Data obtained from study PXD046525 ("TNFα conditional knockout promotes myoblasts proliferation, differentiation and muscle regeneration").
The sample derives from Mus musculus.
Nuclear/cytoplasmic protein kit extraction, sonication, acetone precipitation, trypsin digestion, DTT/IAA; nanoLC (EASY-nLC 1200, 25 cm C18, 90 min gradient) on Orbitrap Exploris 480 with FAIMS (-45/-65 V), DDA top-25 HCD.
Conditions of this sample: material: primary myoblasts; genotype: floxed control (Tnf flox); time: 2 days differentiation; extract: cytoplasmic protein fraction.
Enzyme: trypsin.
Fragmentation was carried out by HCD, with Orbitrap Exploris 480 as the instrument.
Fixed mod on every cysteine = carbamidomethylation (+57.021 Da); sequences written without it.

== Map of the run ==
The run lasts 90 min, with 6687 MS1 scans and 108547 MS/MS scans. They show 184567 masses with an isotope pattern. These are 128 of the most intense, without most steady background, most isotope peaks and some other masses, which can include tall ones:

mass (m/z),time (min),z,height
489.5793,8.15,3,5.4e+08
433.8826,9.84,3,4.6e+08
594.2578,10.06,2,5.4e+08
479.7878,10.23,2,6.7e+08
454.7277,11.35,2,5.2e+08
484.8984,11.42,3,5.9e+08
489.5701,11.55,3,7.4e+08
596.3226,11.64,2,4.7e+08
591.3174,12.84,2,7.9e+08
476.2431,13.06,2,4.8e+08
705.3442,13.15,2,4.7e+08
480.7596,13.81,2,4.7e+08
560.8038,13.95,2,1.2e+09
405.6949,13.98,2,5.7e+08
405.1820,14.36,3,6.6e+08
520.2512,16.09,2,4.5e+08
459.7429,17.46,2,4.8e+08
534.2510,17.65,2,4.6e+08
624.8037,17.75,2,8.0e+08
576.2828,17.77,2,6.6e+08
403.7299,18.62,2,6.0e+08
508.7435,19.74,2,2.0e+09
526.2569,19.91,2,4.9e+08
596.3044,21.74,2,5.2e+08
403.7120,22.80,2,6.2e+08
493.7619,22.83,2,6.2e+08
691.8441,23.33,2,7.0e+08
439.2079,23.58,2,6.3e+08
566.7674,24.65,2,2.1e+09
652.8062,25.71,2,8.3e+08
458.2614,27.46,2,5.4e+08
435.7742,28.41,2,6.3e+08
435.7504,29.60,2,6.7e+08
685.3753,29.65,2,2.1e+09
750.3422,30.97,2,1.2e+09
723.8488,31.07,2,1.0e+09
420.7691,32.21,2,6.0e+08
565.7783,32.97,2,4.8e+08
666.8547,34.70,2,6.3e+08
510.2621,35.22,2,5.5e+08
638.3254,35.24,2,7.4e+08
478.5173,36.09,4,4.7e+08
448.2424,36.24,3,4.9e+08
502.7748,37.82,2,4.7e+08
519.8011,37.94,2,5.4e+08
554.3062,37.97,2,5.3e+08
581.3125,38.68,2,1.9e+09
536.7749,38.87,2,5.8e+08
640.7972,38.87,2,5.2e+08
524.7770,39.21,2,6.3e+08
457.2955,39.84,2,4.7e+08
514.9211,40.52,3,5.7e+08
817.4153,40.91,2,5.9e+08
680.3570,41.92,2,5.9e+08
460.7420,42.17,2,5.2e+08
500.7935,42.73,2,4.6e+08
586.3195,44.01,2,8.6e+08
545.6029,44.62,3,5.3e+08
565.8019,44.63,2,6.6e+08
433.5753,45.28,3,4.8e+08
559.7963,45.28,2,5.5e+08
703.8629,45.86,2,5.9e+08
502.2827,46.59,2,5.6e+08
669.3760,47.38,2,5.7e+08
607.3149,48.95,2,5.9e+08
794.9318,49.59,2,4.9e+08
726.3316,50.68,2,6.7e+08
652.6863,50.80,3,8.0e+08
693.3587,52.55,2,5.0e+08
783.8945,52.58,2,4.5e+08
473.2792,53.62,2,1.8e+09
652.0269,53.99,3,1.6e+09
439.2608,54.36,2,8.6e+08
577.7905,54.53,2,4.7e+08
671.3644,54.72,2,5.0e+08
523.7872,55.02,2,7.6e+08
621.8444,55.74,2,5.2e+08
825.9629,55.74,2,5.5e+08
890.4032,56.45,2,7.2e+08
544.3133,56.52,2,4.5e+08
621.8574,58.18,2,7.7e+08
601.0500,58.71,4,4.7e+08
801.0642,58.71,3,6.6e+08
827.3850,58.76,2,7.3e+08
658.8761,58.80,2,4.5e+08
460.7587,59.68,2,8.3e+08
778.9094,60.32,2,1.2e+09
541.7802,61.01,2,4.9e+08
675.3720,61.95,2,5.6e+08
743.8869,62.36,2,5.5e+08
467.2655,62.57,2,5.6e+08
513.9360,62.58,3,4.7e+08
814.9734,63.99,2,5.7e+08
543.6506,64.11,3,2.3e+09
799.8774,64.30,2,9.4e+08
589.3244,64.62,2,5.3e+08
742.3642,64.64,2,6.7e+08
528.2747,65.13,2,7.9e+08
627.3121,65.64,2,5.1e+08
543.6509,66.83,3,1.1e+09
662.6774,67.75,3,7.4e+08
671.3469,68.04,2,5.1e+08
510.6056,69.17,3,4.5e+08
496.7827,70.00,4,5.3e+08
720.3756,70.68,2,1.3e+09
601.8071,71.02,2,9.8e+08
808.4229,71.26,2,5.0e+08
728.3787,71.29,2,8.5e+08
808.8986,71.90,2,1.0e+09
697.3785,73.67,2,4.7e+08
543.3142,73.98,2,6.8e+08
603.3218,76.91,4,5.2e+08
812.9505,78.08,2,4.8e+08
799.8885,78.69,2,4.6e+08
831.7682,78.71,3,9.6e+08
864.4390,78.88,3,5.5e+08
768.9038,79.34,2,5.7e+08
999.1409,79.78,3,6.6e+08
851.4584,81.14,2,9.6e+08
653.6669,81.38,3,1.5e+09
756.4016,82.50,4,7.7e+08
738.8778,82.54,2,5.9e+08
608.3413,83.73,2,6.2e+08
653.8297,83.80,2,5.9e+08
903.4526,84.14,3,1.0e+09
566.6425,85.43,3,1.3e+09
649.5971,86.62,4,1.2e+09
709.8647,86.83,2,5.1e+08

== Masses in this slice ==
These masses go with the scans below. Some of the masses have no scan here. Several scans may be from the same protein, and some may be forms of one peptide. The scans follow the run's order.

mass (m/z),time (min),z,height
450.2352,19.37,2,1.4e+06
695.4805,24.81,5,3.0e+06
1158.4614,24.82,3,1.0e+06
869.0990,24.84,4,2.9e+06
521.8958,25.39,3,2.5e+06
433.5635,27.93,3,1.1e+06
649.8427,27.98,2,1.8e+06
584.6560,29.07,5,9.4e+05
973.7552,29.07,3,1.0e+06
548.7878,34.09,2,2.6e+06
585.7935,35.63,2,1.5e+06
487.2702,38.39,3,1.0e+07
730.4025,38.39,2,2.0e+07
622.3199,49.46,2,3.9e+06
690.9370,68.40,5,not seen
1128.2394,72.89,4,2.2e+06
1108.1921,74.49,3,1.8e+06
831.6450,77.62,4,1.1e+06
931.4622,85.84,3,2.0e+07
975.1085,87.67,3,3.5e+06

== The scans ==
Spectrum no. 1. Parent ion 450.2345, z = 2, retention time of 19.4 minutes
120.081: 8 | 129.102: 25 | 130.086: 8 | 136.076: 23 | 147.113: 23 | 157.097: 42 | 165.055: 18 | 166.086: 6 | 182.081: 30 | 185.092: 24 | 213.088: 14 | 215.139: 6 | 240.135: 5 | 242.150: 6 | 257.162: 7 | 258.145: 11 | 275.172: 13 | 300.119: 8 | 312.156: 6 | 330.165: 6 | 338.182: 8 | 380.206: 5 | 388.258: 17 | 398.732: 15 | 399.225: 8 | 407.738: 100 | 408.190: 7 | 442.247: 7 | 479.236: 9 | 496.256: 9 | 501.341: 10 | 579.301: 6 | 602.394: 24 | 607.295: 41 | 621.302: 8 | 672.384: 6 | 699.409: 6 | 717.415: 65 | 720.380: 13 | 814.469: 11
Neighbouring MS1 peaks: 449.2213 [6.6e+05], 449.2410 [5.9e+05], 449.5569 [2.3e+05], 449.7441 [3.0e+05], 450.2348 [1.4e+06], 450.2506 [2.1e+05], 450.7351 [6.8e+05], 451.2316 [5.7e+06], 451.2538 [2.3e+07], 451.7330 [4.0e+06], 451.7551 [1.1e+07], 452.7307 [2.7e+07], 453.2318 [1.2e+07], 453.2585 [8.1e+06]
Ions assigned: none made
Peptide: not identified

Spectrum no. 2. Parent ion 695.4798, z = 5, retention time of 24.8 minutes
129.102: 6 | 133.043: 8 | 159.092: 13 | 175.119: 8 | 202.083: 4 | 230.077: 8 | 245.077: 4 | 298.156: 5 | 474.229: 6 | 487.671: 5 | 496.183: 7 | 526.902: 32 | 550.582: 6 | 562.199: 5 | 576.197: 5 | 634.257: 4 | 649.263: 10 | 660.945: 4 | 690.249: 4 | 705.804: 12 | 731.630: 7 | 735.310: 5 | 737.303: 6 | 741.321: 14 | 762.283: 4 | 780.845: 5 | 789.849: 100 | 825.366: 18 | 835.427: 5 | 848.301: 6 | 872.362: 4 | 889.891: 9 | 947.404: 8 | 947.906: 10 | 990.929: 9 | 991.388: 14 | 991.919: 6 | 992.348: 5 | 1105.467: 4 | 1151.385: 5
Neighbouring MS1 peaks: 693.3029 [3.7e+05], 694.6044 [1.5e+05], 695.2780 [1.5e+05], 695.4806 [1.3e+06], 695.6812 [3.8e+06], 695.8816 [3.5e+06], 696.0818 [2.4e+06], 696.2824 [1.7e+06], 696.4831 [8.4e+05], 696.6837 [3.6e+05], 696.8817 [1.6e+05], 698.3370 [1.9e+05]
Ions assigned:
789.849: y13²⁺
526.902: y13³⁺
825.366: y14²⁺
741.321: y12²⁺
159.092: immonium W
705.804: y11²⁺
947.906: y16²⁺+i
649.263: y10²⁺
990.929: y17²⁺
889.891: y15²⁺
230.077: internal DN
175.119: y1
133.043: immonium C(cam)
947.404: y16²⁺
496.183: b8²⁺
474.229: y4
550.582: y14³⁺
737.303: y19³⁺
848.301: b14²⁺
487.671: b8-NH3²⁺
780.845: y13-H2O²⁺
735.310: y6
298.156: b2-NH3
1151.385: b9
576.197: b9²⁺
245.077: internal DE
872.362: y7
634.257: y5
202.083: internal NS
762.283: b6
690.249: b11²⁺
1105.467: y19²⁺
660.945: y17³⁺
Peptide: WKCDGDNDCLDNSDEAPALCHQHTCPSDR
Conf.: secure, 99%
Protein: Prolow-density lipoprotein receptor-related protein 1 (Lrp1, Q91ZX7)

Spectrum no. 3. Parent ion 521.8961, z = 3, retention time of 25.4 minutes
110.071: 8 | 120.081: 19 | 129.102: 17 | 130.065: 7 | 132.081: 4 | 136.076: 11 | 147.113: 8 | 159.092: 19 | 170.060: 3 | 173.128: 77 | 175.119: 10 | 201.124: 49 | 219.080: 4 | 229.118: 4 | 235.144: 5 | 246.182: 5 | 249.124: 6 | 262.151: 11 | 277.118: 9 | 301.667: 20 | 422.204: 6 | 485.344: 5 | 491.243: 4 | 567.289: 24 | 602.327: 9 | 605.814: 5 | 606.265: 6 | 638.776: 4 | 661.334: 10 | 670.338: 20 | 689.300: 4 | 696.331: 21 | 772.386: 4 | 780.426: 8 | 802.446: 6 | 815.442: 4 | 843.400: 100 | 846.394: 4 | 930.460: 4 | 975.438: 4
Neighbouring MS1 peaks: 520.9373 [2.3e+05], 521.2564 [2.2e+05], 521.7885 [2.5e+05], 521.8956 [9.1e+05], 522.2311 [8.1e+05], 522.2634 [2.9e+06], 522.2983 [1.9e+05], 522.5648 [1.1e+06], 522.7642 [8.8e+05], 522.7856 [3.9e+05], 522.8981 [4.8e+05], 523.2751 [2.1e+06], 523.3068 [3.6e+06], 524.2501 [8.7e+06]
Ions assigned:
301.667: y5²⁺
159.092: immonium W
262.151: y2
175.119: y1
602.327: y5
846.394: y7
975.438: y8
638.776: y10²⁺
689.300: y11²⁺
Peptide: WTDWEEDPKDSR
Conf.: probable, 95%
Protein: Prolow-density lipoprotein receptor-related protein 1 (Lrp1, Q91ZX7)

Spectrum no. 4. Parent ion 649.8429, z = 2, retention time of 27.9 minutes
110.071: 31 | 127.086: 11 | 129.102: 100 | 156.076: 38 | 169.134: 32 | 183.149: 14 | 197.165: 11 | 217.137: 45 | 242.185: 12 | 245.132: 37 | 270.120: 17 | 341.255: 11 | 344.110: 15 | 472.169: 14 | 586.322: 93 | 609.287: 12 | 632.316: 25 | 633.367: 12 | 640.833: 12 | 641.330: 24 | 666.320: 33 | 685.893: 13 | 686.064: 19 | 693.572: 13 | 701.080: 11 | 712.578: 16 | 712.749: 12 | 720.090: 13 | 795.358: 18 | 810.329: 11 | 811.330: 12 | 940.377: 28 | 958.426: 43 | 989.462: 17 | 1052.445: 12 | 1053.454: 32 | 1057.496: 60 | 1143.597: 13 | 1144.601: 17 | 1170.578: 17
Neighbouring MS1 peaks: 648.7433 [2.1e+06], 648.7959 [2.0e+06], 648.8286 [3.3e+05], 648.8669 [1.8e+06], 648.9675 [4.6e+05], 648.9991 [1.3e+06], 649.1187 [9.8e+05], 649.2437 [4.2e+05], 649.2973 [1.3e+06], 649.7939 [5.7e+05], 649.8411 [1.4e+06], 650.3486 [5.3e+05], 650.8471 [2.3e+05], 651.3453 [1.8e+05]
Ions assigned:
1057.496: y9
958.426: y8
156.076: y1
666.320: y6
110.071: immonium H
641.330: precursor-NH3²⁺
795.358: y7
270.120: y2
1144.601: b10+i
1170.578: y10
1143.597: b10
640.833: precursor-H2O²⁺
633.367: b5
242.185: b2
341.255: b3
Peptide: KIVYEGPELNH
Conf.: secure, 99%
Protein: Prolow-density lipoprotein receptor-related protein 1 (Lrp1, Q91ZX7)

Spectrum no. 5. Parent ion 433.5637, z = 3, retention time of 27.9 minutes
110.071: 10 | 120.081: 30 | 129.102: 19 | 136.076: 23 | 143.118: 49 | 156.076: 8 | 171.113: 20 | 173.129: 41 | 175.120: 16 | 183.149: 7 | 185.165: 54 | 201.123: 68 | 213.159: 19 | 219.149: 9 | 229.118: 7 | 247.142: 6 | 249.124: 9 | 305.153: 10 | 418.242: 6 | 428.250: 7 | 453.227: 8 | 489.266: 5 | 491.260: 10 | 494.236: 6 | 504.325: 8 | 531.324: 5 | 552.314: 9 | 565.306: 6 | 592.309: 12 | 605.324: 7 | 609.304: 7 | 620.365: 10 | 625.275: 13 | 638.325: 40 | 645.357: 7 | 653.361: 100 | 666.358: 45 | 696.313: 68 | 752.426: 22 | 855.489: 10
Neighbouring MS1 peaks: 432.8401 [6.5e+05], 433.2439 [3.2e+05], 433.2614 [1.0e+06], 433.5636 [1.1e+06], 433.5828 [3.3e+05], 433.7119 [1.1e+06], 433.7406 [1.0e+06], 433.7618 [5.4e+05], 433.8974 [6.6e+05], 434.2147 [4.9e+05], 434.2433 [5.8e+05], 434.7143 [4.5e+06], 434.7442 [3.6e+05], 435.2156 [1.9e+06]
Ions assigned:
136.076: immonium Y
305.153: y5²⁺
110.071: immonium H
156.076: y1
504.325: b4
609.304: y5
494.236: y4-H2O
Peptide: KIVYEGPELNH
Conf.: uncertain, 40%
Protein: Prolow-density lipoprotein receptor-related protein 1 (Lrp1, Q91ZX7), if the peptide is right

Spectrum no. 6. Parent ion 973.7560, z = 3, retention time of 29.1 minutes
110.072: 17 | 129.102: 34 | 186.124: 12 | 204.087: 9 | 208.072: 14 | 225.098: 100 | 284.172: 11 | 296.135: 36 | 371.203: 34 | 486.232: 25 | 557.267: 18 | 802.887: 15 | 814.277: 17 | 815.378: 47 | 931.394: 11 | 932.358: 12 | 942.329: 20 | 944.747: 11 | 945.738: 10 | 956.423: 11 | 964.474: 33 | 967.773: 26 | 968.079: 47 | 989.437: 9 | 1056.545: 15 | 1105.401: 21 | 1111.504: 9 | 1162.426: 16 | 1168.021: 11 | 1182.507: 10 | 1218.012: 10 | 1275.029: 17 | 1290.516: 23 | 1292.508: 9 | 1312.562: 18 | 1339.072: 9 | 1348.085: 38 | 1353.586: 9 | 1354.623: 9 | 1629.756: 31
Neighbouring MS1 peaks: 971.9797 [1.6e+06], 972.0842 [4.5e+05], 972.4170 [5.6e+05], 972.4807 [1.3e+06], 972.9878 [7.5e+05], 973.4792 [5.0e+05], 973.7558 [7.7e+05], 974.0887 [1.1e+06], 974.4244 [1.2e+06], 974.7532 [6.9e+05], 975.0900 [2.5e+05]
Ions assigned:
225.098: b2
968.079: precursor-NH3³⁺
815.378: y15²⁺
1348.085: y24²⁺
296.135: b3
129.102: y1-H2O
371.203: y3
1629.756: y15
486.232: y4
1290.516: b11
1105.401: b9
942.329: b8
557.267: y5
1312.562: y23²⁺
110.072: immonium H
814.277: b7
1275.029: b23²⁺
1162.426: b10
1056.545: y9
932.358: b17²⁺
186.124: internal GK
284.172: y2
944.747: y25³⁺
1168.021: y21²⁺
1339.072: y24-H2O²⁺
Peptide: SHACENDQYGKPGGCSDICLLAN[Deamidated]SHK
Conf.: secure, 99%
Protein: Prolow-density lipoprotein receptor-related protein 1 (Lrp1, Q91ZX7)

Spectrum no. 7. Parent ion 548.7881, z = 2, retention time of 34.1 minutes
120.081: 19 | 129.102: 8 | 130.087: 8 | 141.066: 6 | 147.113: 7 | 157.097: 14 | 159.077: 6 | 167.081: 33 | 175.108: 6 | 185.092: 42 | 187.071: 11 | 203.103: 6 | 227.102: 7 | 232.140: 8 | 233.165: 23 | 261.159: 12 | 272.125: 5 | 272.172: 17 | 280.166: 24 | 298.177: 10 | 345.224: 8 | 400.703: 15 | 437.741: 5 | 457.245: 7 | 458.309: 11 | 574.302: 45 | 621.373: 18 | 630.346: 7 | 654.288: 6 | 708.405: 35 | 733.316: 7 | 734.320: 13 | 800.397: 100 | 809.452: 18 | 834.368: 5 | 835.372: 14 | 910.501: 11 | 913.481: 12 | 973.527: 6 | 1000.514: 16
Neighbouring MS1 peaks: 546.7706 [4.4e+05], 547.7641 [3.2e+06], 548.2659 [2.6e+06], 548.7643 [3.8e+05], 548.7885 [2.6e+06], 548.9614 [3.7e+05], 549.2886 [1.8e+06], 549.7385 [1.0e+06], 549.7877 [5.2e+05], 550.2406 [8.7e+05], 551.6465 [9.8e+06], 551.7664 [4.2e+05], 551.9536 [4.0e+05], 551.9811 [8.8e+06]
Ions assigned:
708.405: y6
621.373: y5
809.452: y7
458.309: y4
187.071: b2
910.501: y8
232.140: y2
345.224: y3
159.077: a2
Peptide: ADTTSYLIGR
Conf.: secure, 99%
Protein: Prolow-density lipoprotein receptor-related protein 1 (Lrp1, Q91ZX7)

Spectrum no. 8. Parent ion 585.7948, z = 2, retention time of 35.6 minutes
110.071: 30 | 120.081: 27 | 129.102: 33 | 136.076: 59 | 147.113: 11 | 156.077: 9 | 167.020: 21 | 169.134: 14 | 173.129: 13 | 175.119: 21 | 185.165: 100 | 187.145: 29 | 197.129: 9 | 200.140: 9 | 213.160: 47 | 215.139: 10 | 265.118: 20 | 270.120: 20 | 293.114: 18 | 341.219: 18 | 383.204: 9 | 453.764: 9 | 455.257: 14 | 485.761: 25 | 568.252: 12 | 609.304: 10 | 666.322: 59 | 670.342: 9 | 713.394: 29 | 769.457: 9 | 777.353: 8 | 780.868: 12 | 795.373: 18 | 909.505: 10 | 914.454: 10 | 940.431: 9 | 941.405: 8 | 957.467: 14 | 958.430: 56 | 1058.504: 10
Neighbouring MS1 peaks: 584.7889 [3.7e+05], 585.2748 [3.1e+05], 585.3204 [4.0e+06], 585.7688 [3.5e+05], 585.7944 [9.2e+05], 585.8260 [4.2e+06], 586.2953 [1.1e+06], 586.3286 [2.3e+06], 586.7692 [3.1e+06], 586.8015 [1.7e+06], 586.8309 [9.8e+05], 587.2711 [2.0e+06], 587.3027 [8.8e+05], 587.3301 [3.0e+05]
Against scan 4, this peptide measures about 128.10 Da lighter. The peaks in common include scan 4's y1, y2, y6, y7 and y8. Shifted by that mass: scan 4's b3 to 213.160 (b2 here).
Ions assigned:
185.165: a2
136.076: immonium Y
666.322: y6
958.430: y8
213.160: b2
110.071: immonium H
265.118: internal YE-CO
270.120: y2
293.114: internal YE
795.373: y7
609.304: y5
383.204: y3
156.077: y1
777.353: y7-H2O
941.405: y8-NH3
Peptide: IVYEGPELNH
Conf.: secure, 99%
Protein: Prolow-density lipoprotein receptor-related protein 1 (Lrp1, Q91ZX7)

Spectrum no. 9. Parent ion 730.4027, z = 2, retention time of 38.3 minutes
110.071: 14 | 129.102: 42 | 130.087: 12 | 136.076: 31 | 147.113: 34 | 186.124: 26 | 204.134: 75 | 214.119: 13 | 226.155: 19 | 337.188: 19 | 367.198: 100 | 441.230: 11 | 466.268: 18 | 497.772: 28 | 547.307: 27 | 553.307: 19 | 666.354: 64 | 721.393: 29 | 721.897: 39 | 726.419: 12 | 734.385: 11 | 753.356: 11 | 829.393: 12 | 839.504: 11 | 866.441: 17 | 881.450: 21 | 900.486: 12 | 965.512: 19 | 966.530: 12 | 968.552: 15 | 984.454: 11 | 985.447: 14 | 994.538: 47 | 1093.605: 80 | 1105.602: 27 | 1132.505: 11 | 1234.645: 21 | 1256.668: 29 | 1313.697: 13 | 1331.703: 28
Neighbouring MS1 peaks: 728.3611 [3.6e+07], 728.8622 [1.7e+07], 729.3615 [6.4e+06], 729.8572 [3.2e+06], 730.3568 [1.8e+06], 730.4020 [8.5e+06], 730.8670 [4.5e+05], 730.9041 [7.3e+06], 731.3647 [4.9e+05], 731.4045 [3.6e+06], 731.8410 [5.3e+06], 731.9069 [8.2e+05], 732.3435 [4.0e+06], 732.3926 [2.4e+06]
Ions assigned:
367.198: y3
1093.605: b9
204.134: y2
666.354: y11²⁺
994.538: b8
129.102: y1-H2O
721.897: precursor-H2O²⁺+i
147.113: y1
136.076: immonium Y
721.393: precursor-H2O²⁺
1256.668: b10
1331.703: y11
497.772: b8²⁺
1105.602: y9
547.307: b9²⁺
186.124: y2-H2O
1234.645: y10
881.450: b7
226.155: b2
337.188: b3-H2O
553.307: y9²⁺
466.268: y4
968.552: y8
110.071: immonium H
1313.697: b11
130.087: y1-NH3
726.419: y6
734.385: b6
441.230: b7²⁺
753.356: internal PEHELF
839.504: y7
Peptide: KPEHELFLVYGK
Conf.: secure, 99%
Protein: Prolow-density lipoprotein receptor-related protein 1 (Lrp1, Q91ZX7)

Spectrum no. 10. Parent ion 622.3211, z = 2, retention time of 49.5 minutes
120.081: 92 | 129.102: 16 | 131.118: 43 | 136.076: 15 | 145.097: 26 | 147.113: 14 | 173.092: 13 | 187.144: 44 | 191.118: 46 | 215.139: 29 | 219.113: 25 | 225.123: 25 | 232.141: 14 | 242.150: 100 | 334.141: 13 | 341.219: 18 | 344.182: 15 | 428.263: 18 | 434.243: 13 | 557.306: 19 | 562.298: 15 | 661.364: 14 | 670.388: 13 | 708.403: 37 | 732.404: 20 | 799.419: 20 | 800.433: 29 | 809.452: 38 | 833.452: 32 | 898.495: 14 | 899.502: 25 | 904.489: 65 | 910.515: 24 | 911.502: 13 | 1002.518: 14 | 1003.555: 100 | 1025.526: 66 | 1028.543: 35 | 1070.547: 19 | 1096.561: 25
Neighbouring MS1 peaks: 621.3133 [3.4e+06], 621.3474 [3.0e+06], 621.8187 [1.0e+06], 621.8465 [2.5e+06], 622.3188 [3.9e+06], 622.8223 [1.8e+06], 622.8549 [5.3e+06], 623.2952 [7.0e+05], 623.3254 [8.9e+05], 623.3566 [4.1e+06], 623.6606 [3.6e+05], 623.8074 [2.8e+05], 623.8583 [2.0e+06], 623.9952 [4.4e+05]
Relative to scan 7, this peptide measures about 147.07 Da heavier. The peaks in common include scan 7's y2, y6 and y7. Shifted by that mass: scan 7's b2 to 334.141 (b3 here).
Ions assigned:
120.081: immonium F
1025.526: y9
191.118: a2
809.452: y7
708.403: y6
219.113: b2
1096.561: y10
136.076: immonium Y
232.141: y2
334.141: b3
Peptide: FADTTSYLIGR
Conf.: secure, 99%
Protein: Prolow-density lipoprotein receptor-related protein 1 (Lrp1, Q91ZX7)

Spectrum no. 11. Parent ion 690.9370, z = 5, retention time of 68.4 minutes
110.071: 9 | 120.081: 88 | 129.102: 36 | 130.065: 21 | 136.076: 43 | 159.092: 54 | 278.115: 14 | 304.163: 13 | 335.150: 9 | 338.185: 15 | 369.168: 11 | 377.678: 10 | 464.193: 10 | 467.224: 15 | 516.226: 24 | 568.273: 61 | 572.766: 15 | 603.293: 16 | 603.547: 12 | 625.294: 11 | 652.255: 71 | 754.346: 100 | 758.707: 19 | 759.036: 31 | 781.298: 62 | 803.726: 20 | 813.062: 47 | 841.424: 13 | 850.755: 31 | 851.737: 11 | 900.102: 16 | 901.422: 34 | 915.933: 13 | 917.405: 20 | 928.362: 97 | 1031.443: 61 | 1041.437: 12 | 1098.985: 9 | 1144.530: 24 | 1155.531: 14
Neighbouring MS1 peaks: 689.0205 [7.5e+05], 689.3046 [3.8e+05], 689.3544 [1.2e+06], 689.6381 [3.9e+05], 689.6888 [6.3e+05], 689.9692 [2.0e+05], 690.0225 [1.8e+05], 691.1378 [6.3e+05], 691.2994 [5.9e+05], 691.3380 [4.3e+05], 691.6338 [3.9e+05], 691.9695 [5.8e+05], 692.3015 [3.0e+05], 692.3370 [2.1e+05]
Ions assigned:
754.346: y5
120.081: immonium F
568.273: y4
159.092: immonium W
813.062: b21³⁺
136.076: immonium Y
901.422: y6
850.755: b22³⁺
759.036: b20³⁺+i
758.707: b20³⁺
467.224: y3
338.185: y2
278.115: internal NY
369.168: y5-NH3²⁺
377.678: y5²⁺
110.071: immonium H
Peptide: KIVYEGPELNHAFGLCHHGNYLFWTEYR
Conf.: probable, 90%
Protein: Prolow-density lipoprotein receptor-related protein 1 (Lrp1, Q91ZX7)

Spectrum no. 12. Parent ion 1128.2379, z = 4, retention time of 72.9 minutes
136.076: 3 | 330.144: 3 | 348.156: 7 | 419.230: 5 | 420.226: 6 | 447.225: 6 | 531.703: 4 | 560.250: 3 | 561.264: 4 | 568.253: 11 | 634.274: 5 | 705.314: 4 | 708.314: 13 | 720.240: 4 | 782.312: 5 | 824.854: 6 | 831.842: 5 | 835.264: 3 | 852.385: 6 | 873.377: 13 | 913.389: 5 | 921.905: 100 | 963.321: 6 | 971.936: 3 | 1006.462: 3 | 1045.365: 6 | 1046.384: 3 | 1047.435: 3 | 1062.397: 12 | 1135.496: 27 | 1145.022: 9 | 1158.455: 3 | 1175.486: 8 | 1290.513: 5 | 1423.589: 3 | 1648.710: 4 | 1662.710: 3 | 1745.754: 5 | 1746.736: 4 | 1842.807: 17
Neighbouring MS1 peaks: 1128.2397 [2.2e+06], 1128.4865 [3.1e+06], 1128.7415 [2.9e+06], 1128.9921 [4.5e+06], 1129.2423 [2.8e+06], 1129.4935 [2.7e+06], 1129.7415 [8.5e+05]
Ions assigned:
921.905: y16²⁺
1135.496: y10
1842.807: y16
873.377: y15²⁺
708.314: internal PPPQCQ
1062.397: b9
568.253: y10²⁺
1145.022: y20²⁺
1175.486: b10
348.156: internal PSY
420.226: internal PPPQ
824.854: y14²⁺
963.321: b8
852.385: y7
447.225: internal PSYV
1045.365: b9-NH3
1745.754: y15
913.389: y16-NH3²⁺
1290.513: b11
634.274: y5
1648.710: y14
705.314: y6
720.240: b6
835.264: b7
1423.589: y12
330.144: internal PSY-H2O
1158.455: b10-NH3
136.076: immonium Y
Peptide: QCACAEDQVLDTDGVTCLANPSYVPPPQCQPGEFACANNR
Conf.: probable, 90%
Protein: Prolow-density lipoprotein receptor-related protein 1 (Lrp1, Q91ZX7)

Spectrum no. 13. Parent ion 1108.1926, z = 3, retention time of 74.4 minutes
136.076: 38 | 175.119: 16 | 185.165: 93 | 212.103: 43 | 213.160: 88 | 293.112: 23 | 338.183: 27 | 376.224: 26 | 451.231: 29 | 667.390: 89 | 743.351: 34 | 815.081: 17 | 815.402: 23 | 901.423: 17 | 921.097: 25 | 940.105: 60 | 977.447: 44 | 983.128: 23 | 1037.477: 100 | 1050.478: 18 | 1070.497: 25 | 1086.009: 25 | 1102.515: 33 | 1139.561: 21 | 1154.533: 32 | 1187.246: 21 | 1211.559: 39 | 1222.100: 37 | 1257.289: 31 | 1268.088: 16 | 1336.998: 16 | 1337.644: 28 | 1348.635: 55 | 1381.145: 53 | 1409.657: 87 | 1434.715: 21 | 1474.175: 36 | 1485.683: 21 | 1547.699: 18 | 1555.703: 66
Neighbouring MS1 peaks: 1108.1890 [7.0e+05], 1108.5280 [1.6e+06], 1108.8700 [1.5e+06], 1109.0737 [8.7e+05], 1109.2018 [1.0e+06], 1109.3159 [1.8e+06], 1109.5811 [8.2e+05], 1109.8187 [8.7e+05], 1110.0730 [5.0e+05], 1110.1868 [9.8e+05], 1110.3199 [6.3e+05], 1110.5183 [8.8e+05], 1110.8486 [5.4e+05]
Ions assigned:
1037.477: y25³⁺
185.165: a2
213.160: b2
1409.657: y23²⁺
1555.703: y25²⁺
1348.635: y10
1381.145: y22²⁺
136.076: immonium Y
1474.175: y24²⁺
743.351: y11²⁺
1102.515: precursor-NH3³⁺
1154.533: y18²⁺
338.183: y2
376.224: b3
1086.009: y17²⁺
1070.497: y26³⁺
293.112: internal YE
1485.683: y11
1050.478: y16²⁺
901.423: y6
1268.088: y20²⁺
175.119: y1
Peptide: IVYEGPELNHAFGLCHHGNYLFWTEYR
Conf.: secure, 99%
Protein: Prolow-density lipoprotein receptor-related protein 1 (Lrp1, Q91ZX7)

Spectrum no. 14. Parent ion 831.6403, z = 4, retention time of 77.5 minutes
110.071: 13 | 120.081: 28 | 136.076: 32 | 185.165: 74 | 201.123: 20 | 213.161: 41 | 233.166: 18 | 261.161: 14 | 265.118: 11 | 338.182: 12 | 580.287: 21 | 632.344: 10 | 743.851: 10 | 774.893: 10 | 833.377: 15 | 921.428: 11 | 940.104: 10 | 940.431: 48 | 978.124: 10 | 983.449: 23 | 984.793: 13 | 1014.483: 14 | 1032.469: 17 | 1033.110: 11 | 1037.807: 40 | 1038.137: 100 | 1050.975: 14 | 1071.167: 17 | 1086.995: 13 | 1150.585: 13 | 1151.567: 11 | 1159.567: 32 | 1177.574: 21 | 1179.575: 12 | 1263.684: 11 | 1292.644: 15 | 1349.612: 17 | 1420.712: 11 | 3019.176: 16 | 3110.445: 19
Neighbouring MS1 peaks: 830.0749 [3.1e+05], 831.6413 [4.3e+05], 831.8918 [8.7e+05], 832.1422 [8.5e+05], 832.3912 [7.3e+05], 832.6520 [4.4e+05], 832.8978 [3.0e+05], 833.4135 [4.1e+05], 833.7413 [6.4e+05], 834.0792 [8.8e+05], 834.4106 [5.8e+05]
Against scan 13, this peptide measures about 0.98 Da heavier. Recurring here: scan 13's b2 and y2. Shifted by that mass, divided by the ion's charge: that scan's y10 to 1349.612, y11²⁺ to 743.851, y16²⁺ to 1050.975, y25³⁺ to 1037.807.
Ions assigned:
1038.137: y25³⁺+i
185.165: a2
940.431: y23³⁺
213.161: b2
1037.807: y25³⁺
136.076: immonium Y
1159.567: y8-H2O
120.081: immonium F
983.449: y24³⁺
580.287: y8-H2O²⁺
1177.574: y8
233.166: internal LF-CO
1349.612: y10
261.161: internal LF
1050.975: y16²⁺
110.071: immonium H
338.182: y2
921.428: y22³⁺
743.851: y11²⁺
Peptide: IVYEGPELNHAFGLCHHGN[Deamidated]YLFWTEYR
Conf.: probable, 90%
Protein: Prolow-density lipoprotein receptor-related protein 1 (Lrp1, Q91ZX7)

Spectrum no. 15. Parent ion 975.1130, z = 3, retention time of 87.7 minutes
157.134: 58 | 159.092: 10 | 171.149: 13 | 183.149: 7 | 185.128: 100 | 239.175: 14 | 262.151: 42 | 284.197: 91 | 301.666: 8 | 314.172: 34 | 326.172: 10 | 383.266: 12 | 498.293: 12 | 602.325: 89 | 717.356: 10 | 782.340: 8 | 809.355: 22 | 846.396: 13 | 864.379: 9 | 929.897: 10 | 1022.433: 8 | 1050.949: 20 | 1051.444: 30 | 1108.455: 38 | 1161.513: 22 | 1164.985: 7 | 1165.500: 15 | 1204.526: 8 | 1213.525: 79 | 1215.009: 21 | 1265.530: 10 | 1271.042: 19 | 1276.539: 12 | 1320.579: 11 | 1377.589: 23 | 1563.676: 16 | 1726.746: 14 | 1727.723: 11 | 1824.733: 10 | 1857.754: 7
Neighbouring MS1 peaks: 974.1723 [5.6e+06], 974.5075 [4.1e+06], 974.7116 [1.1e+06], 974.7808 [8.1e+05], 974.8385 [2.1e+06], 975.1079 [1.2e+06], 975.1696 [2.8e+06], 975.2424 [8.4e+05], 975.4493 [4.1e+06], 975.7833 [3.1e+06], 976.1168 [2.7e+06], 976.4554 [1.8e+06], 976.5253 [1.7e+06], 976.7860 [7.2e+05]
Relative to scan 3, the neutral mass is about 1359.65 Da heavier. Shared peaks include scan 3's y2, y5, y5²⁺ and y7.
Ions assigned:
185.128: b2
284.197: b3
602.325: y5
1213.525: y19²⁺
157.134: a2
262.151: y2
1108.455: y17²⁺
314.172: internal VVD
1051.444: y16²⁺+i
1377.589: y11
1161.513: y9
1050.949: y16²⁺
1271.042: y20²⁺
1563.676: y12
1726.746: y13
846.396: y7
383.266: b4
1276.539: y10
498.293: b5
1320.579: y21²⁺
326.172: internal DPL
717.356: y6
159.092: immonium W
782.340: y12²⁺
1204.526: y19-H2O²⁺
1022.433: y15²⁺
301.666: y5²⁺
1857.754: y14
1164.985: y18²⁺
Peptide: AIVVDPLN[Deamidated]GWMYWTDWEEDPKDSR
Conf.: probable, 95%
Protein: Prolow-density lipoprotein receptor-related protein 1 (Lrp1, Q91ZX7)

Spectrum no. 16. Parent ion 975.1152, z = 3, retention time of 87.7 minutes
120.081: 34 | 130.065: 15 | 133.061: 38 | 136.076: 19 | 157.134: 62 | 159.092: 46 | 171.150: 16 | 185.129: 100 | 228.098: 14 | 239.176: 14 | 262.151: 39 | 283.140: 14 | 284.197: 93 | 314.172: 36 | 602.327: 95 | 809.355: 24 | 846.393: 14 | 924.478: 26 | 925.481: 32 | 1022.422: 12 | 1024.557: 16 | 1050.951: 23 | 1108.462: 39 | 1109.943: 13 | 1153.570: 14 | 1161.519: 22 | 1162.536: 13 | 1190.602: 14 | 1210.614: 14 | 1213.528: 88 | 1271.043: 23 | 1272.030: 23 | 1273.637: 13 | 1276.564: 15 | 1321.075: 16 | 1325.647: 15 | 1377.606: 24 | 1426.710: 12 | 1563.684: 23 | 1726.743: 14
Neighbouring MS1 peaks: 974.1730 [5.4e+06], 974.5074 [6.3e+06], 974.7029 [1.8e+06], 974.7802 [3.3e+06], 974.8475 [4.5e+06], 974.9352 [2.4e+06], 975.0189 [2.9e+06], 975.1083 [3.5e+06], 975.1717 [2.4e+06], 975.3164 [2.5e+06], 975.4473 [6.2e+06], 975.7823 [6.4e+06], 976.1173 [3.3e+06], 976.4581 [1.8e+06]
The same precursor as scan 15 and at about the same time. The peaks in common include that scan's y11, y12, y13, y15²⁺, y16²⁺, y17²⁺, y19²⁺ and y20²⁺.
Ions assigned:
185.129: b2
602.327: y5
284.197: b3
1213.528: y19²⁺
157.134: a2
159.092: immonium W
262.151: y2
1108.462: y17²⁺
314.172: internal VVD
1377.606: y11
1271.043: y20²⁺
1563.684: y12
1050.951: y16²⁺
1161.519: y9
136.076: immonium Y
1276.564: y10
1726.743: y13
846.393: y7
1022.422: y15²⁺
Peptide: AIVVDPLN[Deamidated]GWMYWTDWEEDPKDSR
Conf.: secure, 99%
Protein: Prolow-density lipoprotein receptor-related protein 1 (Lrp1, Q91ZX7)

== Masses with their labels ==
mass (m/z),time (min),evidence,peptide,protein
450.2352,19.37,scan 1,unassigned,-
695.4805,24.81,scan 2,WKCDGDNDCLDNSDEAPALCHQHTCPSDR,Lrp1
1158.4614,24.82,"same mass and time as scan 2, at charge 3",WKCDGDNDCLDNSDEAPALCHQHTCPSDR,Lrp1
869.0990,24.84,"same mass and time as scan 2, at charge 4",WKCDGDNDCLDNSDEAPALCHQHTCPSDR,Lrp1
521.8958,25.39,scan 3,WTDWEEDPKDSR,Lrp1
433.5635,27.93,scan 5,KIVYEGPELNH (only a guess),"Lrp1, if the peptide is right"
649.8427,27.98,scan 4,KIVYEGPELNH,Lrp1
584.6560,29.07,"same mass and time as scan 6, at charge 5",SHACENDQYGKPGGCSDICLLAN[Deamidated]SHK,Lrp1
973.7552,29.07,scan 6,SHACENDQYGKPGGCSDICLLAN[Deamidated]SHK,Lrp1
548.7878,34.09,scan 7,ADTTSYLIGR,Lrp1
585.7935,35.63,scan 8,IVYEGPELNH,Lrp1
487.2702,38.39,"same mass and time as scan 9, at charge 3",KPEHELFLVYGK,Lrp1
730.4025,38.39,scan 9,KPEHELFLVYGK,Lrp1
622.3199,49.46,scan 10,FADTTSYLIGR,Lrp1
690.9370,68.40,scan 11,KIVYEGPELNHAFGLCHHGNYLFWTEYR,Lrp1
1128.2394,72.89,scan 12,QCACAEDQVLDTDGVTCLANPSYVPPPQCQPGEFACANNR,Lrp1
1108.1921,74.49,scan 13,IVYEGPELNHAFGLCHHGNYLFWTEYR,Lrp1
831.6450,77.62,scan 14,IVYEGPELNHAFGLCHHGN[Deamidated]YLFWTEYR,Lrp1
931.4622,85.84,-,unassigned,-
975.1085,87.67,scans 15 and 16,AIVVDPLN[Deamidated]GWMYWTDWEEDPKDSR,Lrp1

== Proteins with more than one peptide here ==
- Scans 2, 3, 4, 6, 7, 8, 9, 10, 11, 12, 13, 14, 15 and 16: 12 peptides of Prolow-density lipoprotein receptor-related protein 1 (Lrp1, Q91ZX7). These scans cover residues 476-501, 522-533, 576-586, 653-676, 735-762, 827-866 and 872-900 of its 4545 residues. Scan 5 may belong here too.